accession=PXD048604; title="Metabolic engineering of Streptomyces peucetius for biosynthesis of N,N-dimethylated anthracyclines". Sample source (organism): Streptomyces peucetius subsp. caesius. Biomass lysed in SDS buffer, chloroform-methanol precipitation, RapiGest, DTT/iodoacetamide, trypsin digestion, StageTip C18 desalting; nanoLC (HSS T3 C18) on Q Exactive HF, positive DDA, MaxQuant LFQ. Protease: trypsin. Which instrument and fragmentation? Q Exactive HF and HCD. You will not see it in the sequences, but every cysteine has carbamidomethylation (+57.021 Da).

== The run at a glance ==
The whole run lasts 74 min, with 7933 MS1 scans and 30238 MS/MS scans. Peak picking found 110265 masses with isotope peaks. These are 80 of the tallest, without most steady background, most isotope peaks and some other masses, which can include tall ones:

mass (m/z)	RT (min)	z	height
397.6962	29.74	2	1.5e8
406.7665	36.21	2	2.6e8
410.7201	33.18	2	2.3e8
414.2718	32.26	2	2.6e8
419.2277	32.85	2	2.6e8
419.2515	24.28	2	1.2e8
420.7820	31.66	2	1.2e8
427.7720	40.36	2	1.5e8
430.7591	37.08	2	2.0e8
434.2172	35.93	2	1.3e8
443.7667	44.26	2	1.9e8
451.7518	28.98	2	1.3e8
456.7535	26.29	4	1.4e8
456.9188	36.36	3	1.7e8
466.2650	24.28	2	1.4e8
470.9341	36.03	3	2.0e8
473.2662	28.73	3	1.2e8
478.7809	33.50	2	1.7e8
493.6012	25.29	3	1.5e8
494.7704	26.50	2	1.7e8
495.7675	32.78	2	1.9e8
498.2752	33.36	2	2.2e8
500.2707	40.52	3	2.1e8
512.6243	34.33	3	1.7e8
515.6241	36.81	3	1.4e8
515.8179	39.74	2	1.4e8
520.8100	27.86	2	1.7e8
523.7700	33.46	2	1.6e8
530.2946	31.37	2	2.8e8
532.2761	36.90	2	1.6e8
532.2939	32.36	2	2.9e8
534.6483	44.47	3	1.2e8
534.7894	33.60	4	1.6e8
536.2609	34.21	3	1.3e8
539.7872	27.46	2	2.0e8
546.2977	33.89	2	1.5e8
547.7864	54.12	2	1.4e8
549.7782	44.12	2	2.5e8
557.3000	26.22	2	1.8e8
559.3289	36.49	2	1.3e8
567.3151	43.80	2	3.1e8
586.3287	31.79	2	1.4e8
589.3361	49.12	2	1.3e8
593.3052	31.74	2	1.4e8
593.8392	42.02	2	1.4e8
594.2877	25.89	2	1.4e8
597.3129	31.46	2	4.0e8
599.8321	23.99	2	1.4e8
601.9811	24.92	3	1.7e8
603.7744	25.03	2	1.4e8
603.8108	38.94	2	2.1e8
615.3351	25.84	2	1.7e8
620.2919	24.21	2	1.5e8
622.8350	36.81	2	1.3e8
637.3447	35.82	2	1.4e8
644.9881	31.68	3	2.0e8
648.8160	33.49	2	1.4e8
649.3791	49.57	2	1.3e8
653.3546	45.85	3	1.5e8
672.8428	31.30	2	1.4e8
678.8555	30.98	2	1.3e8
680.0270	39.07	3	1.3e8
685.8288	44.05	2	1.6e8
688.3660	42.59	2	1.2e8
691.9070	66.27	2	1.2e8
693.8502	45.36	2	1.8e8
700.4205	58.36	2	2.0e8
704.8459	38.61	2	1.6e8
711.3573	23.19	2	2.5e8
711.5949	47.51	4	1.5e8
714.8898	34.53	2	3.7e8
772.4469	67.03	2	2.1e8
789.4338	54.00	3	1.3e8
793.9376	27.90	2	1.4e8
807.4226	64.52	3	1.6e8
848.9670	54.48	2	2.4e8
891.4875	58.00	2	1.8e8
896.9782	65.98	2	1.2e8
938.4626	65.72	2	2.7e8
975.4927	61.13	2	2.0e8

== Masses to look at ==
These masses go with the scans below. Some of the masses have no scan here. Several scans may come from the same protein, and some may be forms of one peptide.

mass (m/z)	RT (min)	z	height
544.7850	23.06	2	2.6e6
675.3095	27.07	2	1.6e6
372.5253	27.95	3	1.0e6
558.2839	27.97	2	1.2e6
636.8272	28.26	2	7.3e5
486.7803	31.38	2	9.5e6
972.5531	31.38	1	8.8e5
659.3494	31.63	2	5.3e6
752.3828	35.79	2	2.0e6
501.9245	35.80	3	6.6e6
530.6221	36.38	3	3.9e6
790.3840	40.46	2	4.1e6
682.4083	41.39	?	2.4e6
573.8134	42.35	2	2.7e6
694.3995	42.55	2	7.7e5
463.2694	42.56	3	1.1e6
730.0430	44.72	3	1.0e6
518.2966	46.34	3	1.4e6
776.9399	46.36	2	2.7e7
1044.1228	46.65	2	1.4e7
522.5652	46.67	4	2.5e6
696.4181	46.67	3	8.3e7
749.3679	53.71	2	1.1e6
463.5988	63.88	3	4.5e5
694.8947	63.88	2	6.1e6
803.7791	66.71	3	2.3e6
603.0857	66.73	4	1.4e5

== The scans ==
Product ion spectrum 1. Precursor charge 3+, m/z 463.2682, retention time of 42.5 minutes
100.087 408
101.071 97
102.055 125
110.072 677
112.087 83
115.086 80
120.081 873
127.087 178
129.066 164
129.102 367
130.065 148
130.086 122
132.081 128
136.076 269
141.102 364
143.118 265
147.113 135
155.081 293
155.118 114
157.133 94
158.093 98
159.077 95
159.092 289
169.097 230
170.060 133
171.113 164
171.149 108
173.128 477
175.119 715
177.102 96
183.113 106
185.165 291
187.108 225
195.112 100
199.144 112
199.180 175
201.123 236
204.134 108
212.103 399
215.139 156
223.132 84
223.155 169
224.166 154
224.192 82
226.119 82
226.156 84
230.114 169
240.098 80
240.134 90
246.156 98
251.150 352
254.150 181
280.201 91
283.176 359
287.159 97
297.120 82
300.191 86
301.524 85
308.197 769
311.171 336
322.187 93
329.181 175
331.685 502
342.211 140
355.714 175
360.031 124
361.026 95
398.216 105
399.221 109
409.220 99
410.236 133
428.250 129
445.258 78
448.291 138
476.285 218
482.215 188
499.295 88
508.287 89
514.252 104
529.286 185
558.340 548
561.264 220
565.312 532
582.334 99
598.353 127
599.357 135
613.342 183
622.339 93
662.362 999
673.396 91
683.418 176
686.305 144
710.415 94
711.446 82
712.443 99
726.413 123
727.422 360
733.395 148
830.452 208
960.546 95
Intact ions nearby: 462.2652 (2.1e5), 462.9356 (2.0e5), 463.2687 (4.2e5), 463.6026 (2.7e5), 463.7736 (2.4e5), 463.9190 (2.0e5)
Identified fragments: 175.119: y1; 246.156: y2; 409.220: y3; 508.287: y4; 565.312: y5; 662.362: y6; 331.685: y6 2+; 733.395: y7; 830.452: y8; 251.150: b2; 445.258: b4; 223.132: b4 2+; 558.340: b5; 158.093: y1-NH3; 223.155: a2; 226.119: internal APG; 254.150: internal PGV; 308.197: internal LPP; 476.285: internal PPLPA; 110.072: imm(H); 112.087: imm(R-NH3); 136.076: imm(Y)
Peptide matches:
1) HLPPLPAPGVYAR (very high, 99%)
Source protein: NADH-quinone oxidoreductase subunit J (OGH68_21260, A0ABY6ID02)

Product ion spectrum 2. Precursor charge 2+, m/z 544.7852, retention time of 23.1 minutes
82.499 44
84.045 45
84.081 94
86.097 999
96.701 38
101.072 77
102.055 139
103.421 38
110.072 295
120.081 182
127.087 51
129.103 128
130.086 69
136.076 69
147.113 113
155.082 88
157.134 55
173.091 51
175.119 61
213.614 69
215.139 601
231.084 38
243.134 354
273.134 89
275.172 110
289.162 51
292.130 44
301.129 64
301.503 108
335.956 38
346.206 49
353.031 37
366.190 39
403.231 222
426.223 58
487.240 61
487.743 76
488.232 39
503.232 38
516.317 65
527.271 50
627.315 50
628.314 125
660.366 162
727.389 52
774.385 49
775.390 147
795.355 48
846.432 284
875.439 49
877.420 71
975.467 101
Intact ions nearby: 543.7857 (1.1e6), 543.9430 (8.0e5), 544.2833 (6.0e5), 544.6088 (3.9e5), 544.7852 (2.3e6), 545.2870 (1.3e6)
Identified fragments: 147.113: y1; 275.172: y3; 346.206: y4; 403.231: y5; 516.317: y6; 660.366: y8; 775.390: y9; 846.432: y10; 975.467: y11; 488.232: y11 2+; 243.134: b2; 129.103: y1-H2O; 130.086: y1-NH3; 215.139: a2; 84.045: imm(E-H2O); 84.081: imm(K-NH3); 86.097: imm(L/I); 102.055: imm(E)
Peptide matches:
1) IEADGSIGAGAK (very high, 99%)

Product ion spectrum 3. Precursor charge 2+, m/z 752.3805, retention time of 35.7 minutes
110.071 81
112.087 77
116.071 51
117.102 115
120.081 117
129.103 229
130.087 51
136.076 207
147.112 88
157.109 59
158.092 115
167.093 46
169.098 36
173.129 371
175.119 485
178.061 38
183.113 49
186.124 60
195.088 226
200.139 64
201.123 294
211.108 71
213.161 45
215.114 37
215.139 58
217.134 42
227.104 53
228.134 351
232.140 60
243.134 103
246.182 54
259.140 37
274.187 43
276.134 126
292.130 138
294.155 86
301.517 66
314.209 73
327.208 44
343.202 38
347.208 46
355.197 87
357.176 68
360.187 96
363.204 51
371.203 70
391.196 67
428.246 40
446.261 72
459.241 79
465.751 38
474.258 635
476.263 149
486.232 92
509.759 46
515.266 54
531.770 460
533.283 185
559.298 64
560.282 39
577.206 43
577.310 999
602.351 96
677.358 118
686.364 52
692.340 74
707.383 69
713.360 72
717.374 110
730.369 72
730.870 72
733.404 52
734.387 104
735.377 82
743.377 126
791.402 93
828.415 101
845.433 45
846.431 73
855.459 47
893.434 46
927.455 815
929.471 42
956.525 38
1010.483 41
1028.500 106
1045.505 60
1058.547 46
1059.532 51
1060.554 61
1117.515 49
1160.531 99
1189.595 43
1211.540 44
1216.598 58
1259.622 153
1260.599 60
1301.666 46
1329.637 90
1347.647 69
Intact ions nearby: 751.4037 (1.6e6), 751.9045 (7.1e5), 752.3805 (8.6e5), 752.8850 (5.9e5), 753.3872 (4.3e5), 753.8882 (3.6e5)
Identified fragments: 175.119: y1; 232.140: y2; 476.263: y4; 791.402: y7; 474.258: y8 2+; 531.770: y9 2+; 228.134: b2; 327.208: b3; 713.360: b6; 357.176: b6 2+; 1028.500: b9; 1329.637: b12; 157.109: y1-H2O; 158.092: y1-NH3; 215.114: y2-NH3; 459.241: y4-NH3; 465.751: y8-NH3 2+; 1045.505: y9-NH3; 1160.531: y10-NH3; 1259.622: y11-NH3; 211.108: b2-NH3; 1010.483: b9-H2O; 200.139: a2; 743.377: precursor-H2O 2+; 486.232: internal VDDR; 112.087: imm(R-NH3); 120.081: imm(F)
Peptide matches:
1) VQVDDRTDVPFGR (very high, 99%)

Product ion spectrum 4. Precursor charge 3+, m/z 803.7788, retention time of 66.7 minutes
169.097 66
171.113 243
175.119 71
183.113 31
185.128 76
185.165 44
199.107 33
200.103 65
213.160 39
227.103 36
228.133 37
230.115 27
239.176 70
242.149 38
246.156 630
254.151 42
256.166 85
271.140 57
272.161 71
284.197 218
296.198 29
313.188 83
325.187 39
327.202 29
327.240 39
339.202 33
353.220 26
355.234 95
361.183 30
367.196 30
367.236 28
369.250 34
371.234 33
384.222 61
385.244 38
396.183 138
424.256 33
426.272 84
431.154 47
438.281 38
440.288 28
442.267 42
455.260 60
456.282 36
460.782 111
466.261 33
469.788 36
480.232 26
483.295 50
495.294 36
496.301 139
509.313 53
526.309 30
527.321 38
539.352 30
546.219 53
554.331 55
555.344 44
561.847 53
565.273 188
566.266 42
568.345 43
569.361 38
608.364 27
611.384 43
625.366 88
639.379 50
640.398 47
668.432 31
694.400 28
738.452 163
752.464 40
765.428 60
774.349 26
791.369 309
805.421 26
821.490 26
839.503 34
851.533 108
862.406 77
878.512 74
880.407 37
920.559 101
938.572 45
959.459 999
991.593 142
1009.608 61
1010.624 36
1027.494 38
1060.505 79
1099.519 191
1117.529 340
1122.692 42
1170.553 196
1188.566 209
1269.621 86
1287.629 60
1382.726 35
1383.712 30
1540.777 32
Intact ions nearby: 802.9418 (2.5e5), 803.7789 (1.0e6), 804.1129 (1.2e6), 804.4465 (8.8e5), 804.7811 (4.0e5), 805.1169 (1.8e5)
Identified fragments: 175.119: y1; 246.156: y2; 361.183: y3; 565.273: y5; 791.369: y7; 862.406: y8; 959.459: y9; 480.232: y9 2+; 1060.505: y10; 1117.529: y11; 1188.566: y12; 1287.629: y13; 171.113: b2; 284.197: b3; 355.234: b4; 483.295: b5; 554.331: b6; 625.366: b7; 738.452: b8; 851.533: b9; 938.572: b10; 1009.608: b11; 1122.692: b12; 774.349: y7-NH3; 1099.519: y11-H2O; 1170.553: y12-H2O; 1269.621: y13-H2O; 1540.777: y16-H2O; 466.261: b5-NH3; 920.559: b10-H2O; 991.593: b11-H2O; 327.240: a4; 169.097: internal PA; 185.128: internal AL; 185.165: internal LV-CO; 199.107: internal TP; 200.103: internal AQ; 213.160: internal LV; 227.103: internal PE; 228.133: internal VAG; 230.115: internal AGT; 254.151: internal LSA-H2O; 256.166: internal ALA; 271.140: internal AQA; 272.161: internal LSA; 313.188: internal LAQ; 367.196: internal TPAP; 369.250: internal AALL; 384.222: internal ALAQ; 385.244: internal ALLS; 546.219: internal PEGFD
Peptide matches:
1) VALAQAALLSALVAGTPAPEGFDAR (very high, 99%)

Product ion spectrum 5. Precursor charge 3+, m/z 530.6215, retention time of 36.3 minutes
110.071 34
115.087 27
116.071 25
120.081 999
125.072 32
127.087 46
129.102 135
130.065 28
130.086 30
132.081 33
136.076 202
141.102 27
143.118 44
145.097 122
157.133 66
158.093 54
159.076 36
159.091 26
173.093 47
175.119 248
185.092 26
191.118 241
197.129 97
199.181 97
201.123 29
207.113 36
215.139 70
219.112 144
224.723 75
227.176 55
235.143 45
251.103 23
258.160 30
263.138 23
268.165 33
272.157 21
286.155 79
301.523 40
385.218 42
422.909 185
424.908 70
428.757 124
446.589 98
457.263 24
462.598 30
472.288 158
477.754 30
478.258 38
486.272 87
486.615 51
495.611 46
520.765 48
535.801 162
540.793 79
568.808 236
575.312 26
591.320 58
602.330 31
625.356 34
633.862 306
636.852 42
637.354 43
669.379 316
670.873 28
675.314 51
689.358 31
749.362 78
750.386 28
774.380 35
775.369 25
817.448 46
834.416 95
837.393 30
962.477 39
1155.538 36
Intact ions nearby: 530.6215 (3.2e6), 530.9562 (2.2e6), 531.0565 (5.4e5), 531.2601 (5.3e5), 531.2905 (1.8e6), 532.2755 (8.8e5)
Identified fragments: nothing assigned
Peptide matches: none found

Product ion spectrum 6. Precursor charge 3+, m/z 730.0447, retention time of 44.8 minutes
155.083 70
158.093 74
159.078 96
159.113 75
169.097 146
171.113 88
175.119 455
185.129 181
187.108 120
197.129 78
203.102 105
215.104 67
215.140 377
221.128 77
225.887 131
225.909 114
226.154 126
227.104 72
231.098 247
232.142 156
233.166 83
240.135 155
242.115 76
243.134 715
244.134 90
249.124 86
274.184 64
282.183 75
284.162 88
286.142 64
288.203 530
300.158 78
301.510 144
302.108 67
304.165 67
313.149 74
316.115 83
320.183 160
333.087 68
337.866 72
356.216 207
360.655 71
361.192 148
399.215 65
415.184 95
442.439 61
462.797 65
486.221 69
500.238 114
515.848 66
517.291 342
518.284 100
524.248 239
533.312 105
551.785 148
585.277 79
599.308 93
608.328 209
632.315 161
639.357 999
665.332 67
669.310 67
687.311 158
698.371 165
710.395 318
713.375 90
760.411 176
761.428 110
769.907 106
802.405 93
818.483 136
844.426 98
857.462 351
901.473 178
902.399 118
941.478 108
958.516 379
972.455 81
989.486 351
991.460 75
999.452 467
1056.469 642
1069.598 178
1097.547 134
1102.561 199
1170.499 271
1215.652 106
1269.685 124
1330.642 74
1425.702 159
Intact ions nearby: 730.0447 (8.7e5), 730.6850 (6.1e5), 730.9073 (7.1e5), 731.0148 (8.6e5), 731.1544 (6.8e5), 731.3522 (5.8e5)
Identified fragments: nothing assigned
Peptide matches: not identified

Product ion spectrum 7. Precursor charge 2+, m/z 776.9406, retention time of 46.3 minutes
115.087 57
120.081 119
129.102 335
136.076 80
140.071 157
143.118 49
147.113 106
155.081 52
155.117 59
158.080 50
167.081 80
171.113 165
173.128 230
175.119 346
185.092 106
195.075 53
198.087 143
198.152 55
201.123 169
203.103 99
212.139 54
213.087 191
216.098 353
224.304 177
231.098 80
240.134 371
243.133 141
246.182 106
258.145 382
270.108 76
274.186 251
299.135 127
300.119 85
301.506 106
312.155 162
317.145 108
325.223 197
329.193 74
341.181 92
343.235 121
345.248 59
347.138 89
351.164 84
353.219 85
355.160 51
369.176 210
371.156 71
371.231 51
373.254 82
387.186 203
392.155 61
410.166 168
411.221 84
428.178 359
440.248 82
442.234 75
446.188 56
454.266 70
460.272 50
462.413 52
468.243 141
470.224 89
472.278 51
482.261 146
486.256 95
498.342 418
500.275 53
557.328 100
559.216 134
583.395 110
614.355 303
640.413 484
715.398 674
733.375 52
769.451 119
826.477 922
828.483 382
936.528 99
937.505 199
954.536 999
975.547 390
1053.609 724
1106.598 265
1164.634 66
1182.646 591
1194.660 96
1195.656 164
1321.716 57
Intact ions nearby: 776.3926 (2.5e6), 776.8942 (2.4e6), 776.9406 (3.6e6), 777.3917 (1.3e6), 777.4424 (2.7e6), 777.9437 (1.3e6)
Identified fragments: 175.119: y1; 274.186: y2; 373.254: y3; 583.395: y5; 640.413: y6; 769.451: y7; 826.477: y8; 954.536: y9; 1053.609: y10; 1182.646: y11; 171.113: b2; 258.145: b3; 371.231: b4; 500.275: b5; 936.528: y9-H2O; 937.505: y9-NH3; 1164.634: y11-H2O; 240.134: b3-H2O; 353.219: b4-H2O; 482.261: b5-H2O; 143.118: a2; 343.235: a4; 472.278: a5; 155.081: internal GP; 173.128: internal SI-CO; 201.123: internal SI; 243.133: internal IE; 387.186: internal GSIE
Peptide matches:
1) IGSIEVQGEGPLVVR (very high, 99%)

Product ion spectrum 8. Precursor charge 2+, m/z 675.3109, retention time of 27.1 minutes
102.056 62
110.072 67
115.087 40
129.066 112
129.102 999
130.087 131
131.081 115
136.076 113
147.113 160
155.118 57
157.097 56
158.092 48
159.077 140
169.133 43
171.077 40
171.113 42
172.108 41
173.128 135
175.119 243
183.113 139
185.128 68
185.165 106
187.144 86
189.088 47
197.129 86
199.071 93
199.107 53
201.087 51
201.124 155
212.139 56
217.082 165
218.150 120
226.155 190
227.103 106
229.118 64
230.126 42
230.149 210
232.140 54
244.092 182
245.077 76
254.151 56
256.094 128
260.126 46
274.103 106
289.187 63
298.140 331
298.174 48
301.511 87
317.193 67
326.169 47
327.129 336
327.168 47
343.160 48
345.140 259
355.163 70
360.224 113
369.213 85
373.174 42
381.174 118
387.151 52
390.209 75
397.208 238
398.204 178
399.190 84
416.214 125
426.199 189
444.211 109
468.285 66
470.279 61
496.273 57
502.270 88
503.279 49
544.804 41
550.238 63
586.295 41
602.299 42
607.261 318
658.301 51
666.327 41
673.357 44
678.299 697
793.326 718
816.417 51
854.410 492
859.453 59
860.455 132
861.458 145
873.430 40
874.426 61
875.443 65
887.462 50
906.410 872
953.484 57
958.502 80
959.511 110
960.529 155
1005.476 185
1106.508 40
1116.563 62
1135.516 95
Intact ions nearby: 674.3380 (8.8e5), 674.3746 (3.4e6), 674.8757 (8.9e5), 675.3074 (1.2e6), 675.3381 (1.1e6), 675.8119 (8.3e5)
Identified fragments: 175.119: y1; 232.140: y2; 390.209: y4; 550.238: y5; 607.261: y6; 678.299: y7; 793.326: y8; 906.410: y9; 1005.476: y10; 129.066: b2; 244.092: b3; 345.140: b4; 444.211: b5; 158.092: y1-NH3; 327.129: b4-H2O; 426.199: b5-H2O; 416.214: a5; 256.094: internal GDT-H2O; 274.103: internal GDT; 373.174: internal GDTV
Peptide matches:
1) AGDTVLDAGCGTGR (very high, 99%)

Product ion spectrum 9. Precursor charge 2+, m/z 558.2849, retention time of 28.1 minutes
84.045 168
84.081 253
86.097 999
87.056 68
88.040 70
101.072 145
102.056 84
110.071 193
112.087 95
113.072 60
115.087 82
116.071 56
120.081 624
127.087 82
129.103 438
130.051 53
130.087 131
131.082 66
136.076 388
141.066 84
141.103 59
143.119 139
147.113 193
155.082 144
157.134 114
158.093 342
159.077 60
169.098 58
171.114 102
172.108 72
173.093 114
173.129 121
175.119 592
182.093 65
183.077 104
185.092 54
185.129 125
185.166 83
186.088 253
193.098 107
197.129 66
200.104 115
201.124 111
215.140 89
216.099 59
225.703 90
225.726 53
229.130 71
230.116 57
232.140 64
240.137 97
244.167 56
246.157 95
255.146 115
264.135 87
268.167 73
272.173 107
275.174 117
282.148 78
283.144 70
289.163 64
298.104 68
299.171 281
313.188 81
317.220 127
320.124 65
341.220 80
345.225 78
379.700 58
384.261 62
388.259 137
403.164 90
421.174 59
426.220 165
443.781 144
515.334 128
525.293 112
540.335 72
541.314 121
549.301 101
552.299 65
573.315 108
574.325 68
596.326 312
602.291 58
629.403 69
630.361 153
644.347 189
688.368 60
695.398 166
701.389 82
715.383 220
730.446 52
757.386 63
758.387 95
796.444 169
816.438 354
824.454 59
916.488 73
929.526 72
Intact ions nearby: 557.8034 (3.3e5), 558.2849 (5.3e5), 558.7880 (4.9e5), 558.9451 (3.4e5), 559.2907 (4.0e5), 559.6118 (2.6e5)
Identified fragments: 175.119: y1; 289.163: y2; 426.220: y3; 525.293: y4; 596.326: y5; 695.398: y6; 796.444: y7; 320.124: b3; 421.174: b4; 158.093: y1-NH3; 403.164: b4-H2O; 88.040: a1; 87.056: imm(N); 110.071: imm(H); 112.087: imm(R-NH3); 120.081: imm(F)
Peptide matches:
1) N(deam)GFTVAVHNR (high, 95%)

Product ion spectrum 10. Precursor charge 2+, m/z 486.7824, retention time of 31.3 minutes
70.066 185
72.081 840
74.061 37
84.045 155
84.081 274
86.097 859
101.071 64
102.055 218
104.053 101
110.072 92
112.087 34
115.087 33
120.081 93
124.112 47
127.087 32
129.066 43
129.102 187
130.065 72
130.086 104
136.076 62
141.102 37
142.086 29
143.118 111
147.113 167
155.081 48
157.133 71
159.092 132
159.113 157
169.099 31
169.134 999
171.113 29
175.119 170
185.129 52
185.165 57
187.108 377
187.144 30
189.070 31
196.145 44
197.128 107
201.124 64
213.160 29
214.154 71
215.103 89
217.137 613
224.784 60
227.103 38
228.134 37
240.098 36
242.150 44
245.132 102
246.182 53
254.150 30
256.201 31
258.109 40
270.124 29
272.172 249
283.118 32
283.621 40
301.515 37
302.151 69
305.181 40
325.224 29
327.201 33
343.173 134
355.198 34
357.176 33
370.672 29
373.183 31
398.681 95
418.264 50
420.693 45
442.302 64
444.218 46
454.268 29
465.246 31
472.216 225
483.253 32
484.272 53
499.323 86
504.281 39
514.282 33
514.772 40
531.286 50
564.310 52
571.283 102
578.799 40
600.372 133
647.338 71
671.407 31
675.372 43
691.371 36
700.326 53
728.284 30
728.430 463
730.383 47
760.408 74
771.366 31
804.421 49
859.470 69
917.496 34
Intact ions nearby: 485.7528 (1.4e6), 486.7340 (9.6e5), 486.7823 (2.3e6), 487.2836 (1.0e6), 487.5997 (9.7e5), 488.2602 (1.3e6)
Identified fragments: 147.113: y1; 246.182: y2; 442.302: y4; 499.323: y5; 600.372: y6; 671.407: y7; 728.430: y8; 859.470: y9; 245.132: b2; 302.151: b3; 129.102: y1-H2O; 130.086: y1-NH3; 327.201: y7-H2O 2+; 217.137: a2; 254.150: internal GPV; 355.198: internal TGPV; 70.066: imm(P); 72.081: imm(V); 74.061: imm(T); 84.081: imm(K-NH3); 86.097: imm(L/I); 104.053: imm(M)
Peptide matches:
1) LMGATGPVVK (very high, 99%)

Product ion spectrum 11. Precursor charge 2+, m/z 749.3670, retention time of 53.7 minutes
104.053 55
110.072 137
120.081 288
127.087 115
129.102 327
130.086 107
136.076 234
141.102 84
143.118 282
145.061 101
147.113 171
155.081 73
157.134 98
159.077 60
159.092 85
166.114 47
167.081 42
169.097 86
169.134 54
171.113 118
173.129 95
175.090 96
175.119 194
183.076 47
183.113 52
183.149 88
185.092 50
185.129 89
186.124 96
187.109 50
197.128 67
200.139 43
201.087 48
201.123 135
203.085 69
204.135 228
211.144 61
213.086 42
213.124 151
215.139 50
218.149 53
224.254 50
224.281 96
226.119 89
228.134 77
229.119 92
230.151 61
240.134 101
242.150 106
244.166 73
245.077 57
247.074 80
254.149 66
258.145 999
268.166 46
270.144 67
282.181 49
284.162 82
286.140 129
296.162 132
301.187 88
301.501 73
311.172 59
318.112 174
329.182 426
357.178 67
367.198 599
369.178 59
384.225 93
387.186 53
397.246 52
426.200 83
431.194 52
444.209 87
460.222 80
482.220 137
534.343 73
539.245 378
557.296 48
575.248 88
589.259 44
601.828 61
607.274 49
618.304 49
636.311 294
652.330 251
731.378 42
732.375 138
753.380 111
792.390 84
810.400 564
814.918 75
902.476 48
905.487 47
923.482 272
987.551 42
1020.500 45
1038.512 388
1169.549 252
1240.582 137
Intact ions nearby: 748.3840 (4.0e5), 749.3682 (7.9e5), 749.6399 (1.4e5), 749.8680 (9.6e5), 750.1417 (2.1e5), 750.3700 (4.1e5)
Identified fragments: 147.113: y1; 204.135: y2; 367.198: y3; 482.220: y4; 539.245: y5; 652.330: y6; 753.380: y7; 810.400: y8; 923.482: y9; 1038.512: y10; 1169.549: y11; 1240.582: y12; 145.061: b2; 258.145: b3; 329.182: b4; 460.222: b5; 575.248: b6; 129.102: y1-H2O; 130.086: y1-NH3; 186.124: y2-H2O; 187.109: y2-NH3; 792.390: y8-H2O; 1020.500: y10-H2O; 240.134: b3-H2O; 311.172: b4-H2O; 230.151: a3; 301.187: a4; 143.118: internal GL-CO; 157.134: internal LA-CO; 159.077: internal GT; 171.113: internal GL; 175.090: internal AM-CO; 185.129: internal LA; 197.128: internal TL-H2O; 201.123: internal DL-CO; 203.085: internal AM; 215.139: internal TL; 229.119: internal DL; 242.150: internal GLA; 247.074: internal MD; 286.140: internal DLG; 318.112: internal AMD; 387.186: internal DLGT; 431.194: internal LAMD; 104.053: imm(M); 136.076: imm(Y)
Peptide matches:
1) SGLAMDLGTLGDYGK (very high, 99%)

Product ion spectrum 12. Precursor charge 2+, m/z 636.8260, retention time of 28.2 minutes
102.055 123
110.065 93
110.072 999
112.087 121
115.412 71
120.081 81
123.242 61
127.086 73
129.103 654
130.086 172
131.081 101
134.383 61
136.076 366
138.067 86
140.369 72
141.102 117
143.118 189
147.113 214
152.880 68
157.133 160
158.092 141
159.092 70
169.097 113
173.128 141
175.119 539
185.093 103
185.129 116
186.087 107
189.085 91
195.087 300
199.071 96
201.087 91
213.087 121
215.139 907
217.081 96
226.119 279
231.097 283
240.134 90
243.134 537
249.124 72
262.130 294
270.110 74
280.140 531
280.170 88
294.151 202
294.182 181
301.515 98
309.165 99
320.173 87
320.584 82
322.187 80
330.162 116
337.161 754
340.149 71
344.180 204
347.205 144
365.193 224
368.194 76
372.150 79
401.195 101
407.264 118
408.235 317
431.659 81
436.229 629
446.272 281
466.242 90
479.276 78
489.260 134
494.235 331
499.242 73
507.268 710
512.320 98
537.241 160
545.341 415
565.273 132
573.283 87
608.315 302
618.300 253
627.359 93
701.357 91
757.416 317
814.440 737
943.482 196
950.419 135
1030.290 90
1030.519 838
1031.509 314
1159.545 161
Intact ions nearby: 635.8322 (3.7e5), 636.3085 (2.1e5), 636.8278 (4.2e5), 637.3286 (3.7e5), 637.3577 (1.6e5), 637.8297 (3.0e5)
Identified fragments: 175.119: y1; 347.205: y3; 446.272: y4; 545.341: y5; 757.416: y7; 814.440: y8; 943.482: y9; 1030.519: y10; 1159.545: y11; 243.134: b2; 330.162: b3; 158.092: y1-NH3; 215.139: a2; 270.110: internal GPD; 102.055: imm(E); 112.087: imm(R-NH3)
Peptide matches:
1) IESEGPDVVTAR (very high, 99%)

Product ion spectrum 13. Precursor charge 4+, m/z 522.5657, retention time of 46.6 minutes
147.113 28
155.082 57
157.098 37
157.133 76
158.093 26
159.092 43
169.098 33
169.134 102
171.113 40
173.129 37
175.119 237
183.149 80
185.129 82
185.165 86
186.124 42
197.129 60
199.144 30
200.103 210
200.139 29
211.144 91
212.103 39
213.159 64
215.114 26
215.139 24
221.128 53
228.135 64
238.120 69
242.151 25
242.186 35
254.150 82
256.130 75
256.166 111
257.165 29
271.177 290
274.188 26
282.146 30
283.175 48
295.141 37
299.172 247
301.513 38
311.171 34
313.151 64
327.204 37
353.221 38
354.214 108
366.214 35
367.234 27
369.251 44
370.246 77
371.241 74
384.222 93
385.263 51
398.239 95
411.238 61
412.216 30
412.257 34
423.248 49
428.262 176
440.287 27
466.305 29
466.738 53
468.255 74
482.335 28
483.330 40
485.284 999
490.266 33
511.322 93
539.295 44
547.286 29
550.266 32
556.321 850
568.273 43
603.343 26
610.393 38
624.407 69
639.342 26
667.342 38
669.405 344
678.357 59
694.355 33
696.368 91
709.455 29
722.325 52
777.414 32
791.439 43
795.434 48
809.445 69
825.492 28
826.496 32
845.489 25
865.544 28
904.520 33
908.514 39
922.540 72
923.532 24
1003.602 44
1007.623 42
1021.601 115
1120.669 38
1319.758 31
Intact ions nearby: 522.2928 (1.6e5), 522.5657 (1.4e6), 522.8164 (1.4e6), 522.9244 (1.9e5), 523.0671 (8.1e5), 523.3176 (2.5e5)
Identified fragments: 175.119: y1; 274.188: y2; 371.241: y3; 186.124: y3 2+; 428.262: y4; 485.284: y5; 556.321: y6; 669.405: y7; 825.492: y9; 200.103: b3; 299.172: b4; 398.239: b5; 511.322: b6; 624.407: b7; 1007.623: b11; 1319.758: b15; 158.093: y1-NH3; 257.165: y2-NH3; 354.214: y3-NH3; 411.238: y4-NH3; 468.255: y5-NH3; 539.295: y6-NH3; 271.177: a4; 370.246: a5; 483.330: a6; 155.082: internal PG; 157.098: internal GV; 157.133: internal IA-CO; 169.098: internal PA; 169.134: internal PV-CO; 185.129: internal IA; 185.165: internal VL-CO; 197.129: internal PV; 199.144: internal VV; 212.103: internal GGP; 213.159: internal VL; 228.135: internal AGV; 238.120: internal PAS-H2O; 242.151: internal IAG; 242.186: internal LK; 254.150: internal GPV; 256.130: internal PAS; 256.166: internal GVV; 311.171: internal GGPV; 313.151: internal ASPG; 327.204: internal AGVV; 369.251: internal GVVL; 384.222: internal KPAS
Peptide matches:
1) AAGVVLLKPASPGTGVIAGGPVR (very high, 99%)

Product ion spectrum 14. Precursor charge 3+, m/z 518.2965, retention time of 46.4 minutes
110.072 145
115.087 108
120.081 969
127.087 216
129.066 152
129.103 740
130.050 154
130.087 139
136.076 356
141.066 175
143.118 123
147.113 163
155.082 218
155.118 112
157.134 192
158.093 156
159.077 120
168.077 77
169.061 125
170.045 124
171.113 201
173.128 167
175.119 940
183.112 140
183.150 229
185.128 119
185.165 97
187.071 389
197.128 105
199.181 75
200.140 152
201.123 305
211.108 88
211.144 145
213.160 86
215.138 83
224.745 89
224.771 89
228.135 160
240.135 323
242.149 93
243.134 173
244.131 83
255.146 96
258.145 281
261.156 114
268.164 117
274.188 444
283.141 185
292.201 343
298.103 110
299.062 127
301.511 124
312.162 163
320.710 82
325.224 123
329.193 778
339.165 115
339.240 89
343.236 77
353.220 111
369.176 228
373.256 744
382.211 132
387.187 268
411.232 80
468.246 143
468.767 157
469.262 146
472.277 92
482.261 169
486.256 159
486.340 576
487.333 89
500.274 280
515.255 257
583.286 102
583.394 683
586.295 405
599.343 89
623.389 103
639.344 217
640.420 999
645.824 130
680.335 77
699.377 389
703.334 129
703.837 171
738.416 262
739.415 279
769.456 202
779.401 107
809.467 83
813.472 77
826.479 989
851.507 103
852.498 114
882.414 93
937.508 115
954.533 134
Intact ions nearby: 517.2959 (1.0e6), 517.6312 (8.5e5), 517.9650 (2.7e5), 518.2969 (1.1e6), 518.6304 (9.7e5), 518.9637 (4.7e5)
Same neutral mass as scan 7, in a different charge state and at about the same time. Recurring here: that scan's y1, y2, y3, y5, y6, y7, y8 and y9.
Identified fragments: 175.119: y1; 274.188: y2; 373.256: y3; 486.340: y4; 583.394: y5; 292.201: y5 2+; 640.420: y6; 320.710: y6 2+; 769.456: y7; 826.479: y8; 954.533: y9; 171.113: b2; 258.145: b3; 500.274: b5; 599.343: b6; 158.093: y1-NH3; 623.389: y6-NH3; 937.508: y9-NH3; 468.767: y9-H2O 2+; 469.262: y9-NH3 2+; 240.135: b3-H2O; 353.220: b4-H2O; 482.261: b5-H2O; 143.118: a2; 472.277: a5; 268.164: internal GPL; 387.187: internal GSIE
Peptide matches:
1) IGSIEVQGEGPLVVR (very high, 99%)

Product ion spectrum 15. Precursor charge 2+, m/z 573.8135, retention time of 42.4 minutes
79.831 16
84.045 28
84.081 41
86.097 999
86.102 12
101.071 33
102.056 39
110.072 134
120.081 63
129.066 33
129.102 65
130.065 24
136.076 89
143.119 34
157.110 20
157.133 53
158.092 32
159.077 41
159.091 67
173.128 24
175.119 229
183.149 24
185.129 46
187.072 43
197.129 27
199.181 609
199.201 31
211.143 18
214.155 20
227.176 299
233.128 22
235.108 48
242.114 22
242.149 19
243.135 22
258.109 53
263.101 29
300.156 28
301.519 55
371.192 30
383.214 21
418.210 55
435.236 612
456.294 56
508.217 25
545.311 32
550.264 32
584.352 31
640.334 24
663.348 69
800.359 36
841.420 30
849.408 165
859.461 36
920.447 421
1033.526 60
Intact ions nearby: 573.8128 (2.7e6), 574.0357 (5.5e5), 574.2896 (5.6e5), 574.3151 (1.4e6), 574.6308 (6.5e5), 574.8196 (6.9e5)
Identified fragments: 175.119: y1; 435.236: y3; 550.264: y4; 663.348: y5; 849.408: y7; 920.447: y8; 1033.526: y9; 227.176: b2; 157.110: y1-H2O; 158.092: y1-NH3; 418.210: y3-NH3; 199.181: a2; 101.071: internal AG-CO; 129.066: internal AG; 157.133: internal LA-CO; 159.077: internal GE-CO; 185.129: internal LA; 187.072: internal GE; 242.149: internal LAG; 243.135: internal EL; 258.109: internal AGE; 300.156: internal GEL; 371.192: internal LAGE; 84.045: imm(E-H2O); 86.097: imm(L/I); 102.056: imm(E); 136.076: imm(Y)
Peptide matches:
1) ILAGELDPYR (very high, 99%)

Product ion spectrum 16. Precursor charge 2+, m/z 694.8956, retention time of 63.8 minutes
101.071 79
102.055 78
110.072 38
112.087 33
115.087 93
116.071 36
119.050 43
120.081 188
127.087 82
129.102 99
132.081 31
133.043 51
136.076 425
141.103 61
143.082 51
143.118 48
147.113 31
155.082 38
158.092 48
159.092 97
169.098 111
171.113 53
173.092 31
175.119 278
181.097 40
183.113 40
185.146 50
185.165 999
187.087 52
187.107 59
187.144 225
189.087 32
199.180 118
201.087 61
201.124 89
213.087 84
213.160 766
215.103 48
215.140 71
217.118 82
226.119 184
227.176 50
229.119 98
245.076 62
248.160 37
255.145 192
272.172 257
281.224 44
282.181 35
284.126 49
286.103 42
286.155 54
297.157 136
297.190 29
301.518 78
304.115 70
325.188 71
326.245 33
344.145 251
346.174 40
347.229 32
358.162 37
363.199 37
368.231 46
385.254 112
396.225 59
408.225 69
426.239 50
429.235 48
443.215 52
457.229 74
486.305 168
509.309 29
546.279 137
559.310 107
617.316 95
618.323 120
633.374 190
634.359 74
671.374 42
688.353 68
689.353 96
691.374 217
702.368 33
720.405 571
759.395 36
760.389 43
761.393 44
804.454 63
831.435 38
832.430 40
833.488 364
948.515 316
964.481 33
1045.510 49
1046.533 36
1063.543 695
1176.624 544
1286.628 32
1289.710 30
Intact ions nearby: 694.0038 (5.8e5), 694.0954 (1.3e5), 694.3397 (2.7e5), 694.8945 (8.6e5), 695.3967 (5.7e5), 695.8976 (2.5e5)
Identified fragments: 175.119: y1; 272.172: y2; 385.254: y3; 486.305: y4; 633.374: y5; 720.405: y6; 833.488: y7; 948.515: y8; 1063.543: y9; 1176.624: y10; 1289.710: y11; 213.160: b2; 326.245: b3; 158.092: y1-NH3; 255.145: y2-NH3; 368.231: y3-NH3; 185.165: a2; 183.113: internal LS-H2O; 187.144: internal TL-CO; 199.180: internal LI-CO; 201.124: internal LS; 215.140: internal TL; 227.176: internal LI; 229.119: internal ID; 344.145: internal IDD; 457.229: internal LIDD; 112.087: imm(R-NH3); 120.081: imm(F)
Peptide matches:
1) VLIDDLSFTLPR (very high, 99%)

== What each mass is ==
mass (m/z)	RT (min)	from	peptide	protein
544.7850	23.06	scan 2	IEADGSIGAGAK	-
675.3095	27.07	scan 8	AGDTVLDAGCGTGR	-
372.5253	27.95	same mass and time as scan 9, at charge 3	N(deam)GFTVAVHNR	-
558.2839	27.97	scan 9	N(deam)GFTVAVHNR	-
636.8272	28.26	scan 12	IESEGPDVVTAR	-
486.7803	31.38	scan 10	LMGATGPVVK	-
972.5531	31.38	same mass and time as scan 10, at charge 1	LMGATGPVVK	-
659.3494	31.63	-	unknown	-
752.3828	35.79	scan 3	VQVDDRTDVPFGR	-
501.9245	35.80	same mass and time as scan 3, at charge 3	VQVDDRTDVPFGR	-
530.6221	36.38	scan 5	unknown	-
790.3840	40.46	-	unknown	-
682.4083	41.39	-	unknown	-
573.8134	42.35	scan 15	ILAGELDPYR	-
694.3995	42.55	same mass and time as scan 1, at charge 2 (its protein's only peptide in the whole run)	HLPPLPAPGVYAR	NADH-quinone oxidoreductase subunit J (A0ABY6ID02) (rests on one peptide)
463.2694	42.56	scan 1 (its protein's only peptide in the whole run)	HLPPLPAPGVYAR	NADH-quinone oxidoreductase subunit J (A0ABY6ID02) (rests on one peptide)
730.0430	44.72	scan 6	unknown	-
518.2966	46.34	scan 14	IGSIEVQGEGPLVVR	-
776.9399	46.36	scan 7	IGSIEVQGEGPLVVR	-
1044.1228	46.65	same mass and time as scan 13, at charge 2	AAGVVLLKPASPGTGVIAGGPVR	-
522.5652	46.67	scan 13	AAGVVLLKPASPGTGVIAGGPVR	-
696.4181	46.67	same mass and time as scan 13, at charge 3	AAGVVLLKPASPGTGVIAGGPVR	-
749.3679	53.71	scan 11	SGLAMDLGTLGDYGK	-
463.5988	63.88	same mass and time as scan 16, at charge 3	VLIDDLSFTLPR	-
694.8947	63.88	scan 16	VLIDDLSFTLPR	-
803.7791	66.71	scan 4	VALAQAALLSALVAGTPAPEGFDAR	-
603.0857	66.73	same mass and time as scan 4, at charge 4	VALAQAALLSALVAGTPAPEGFDAR	-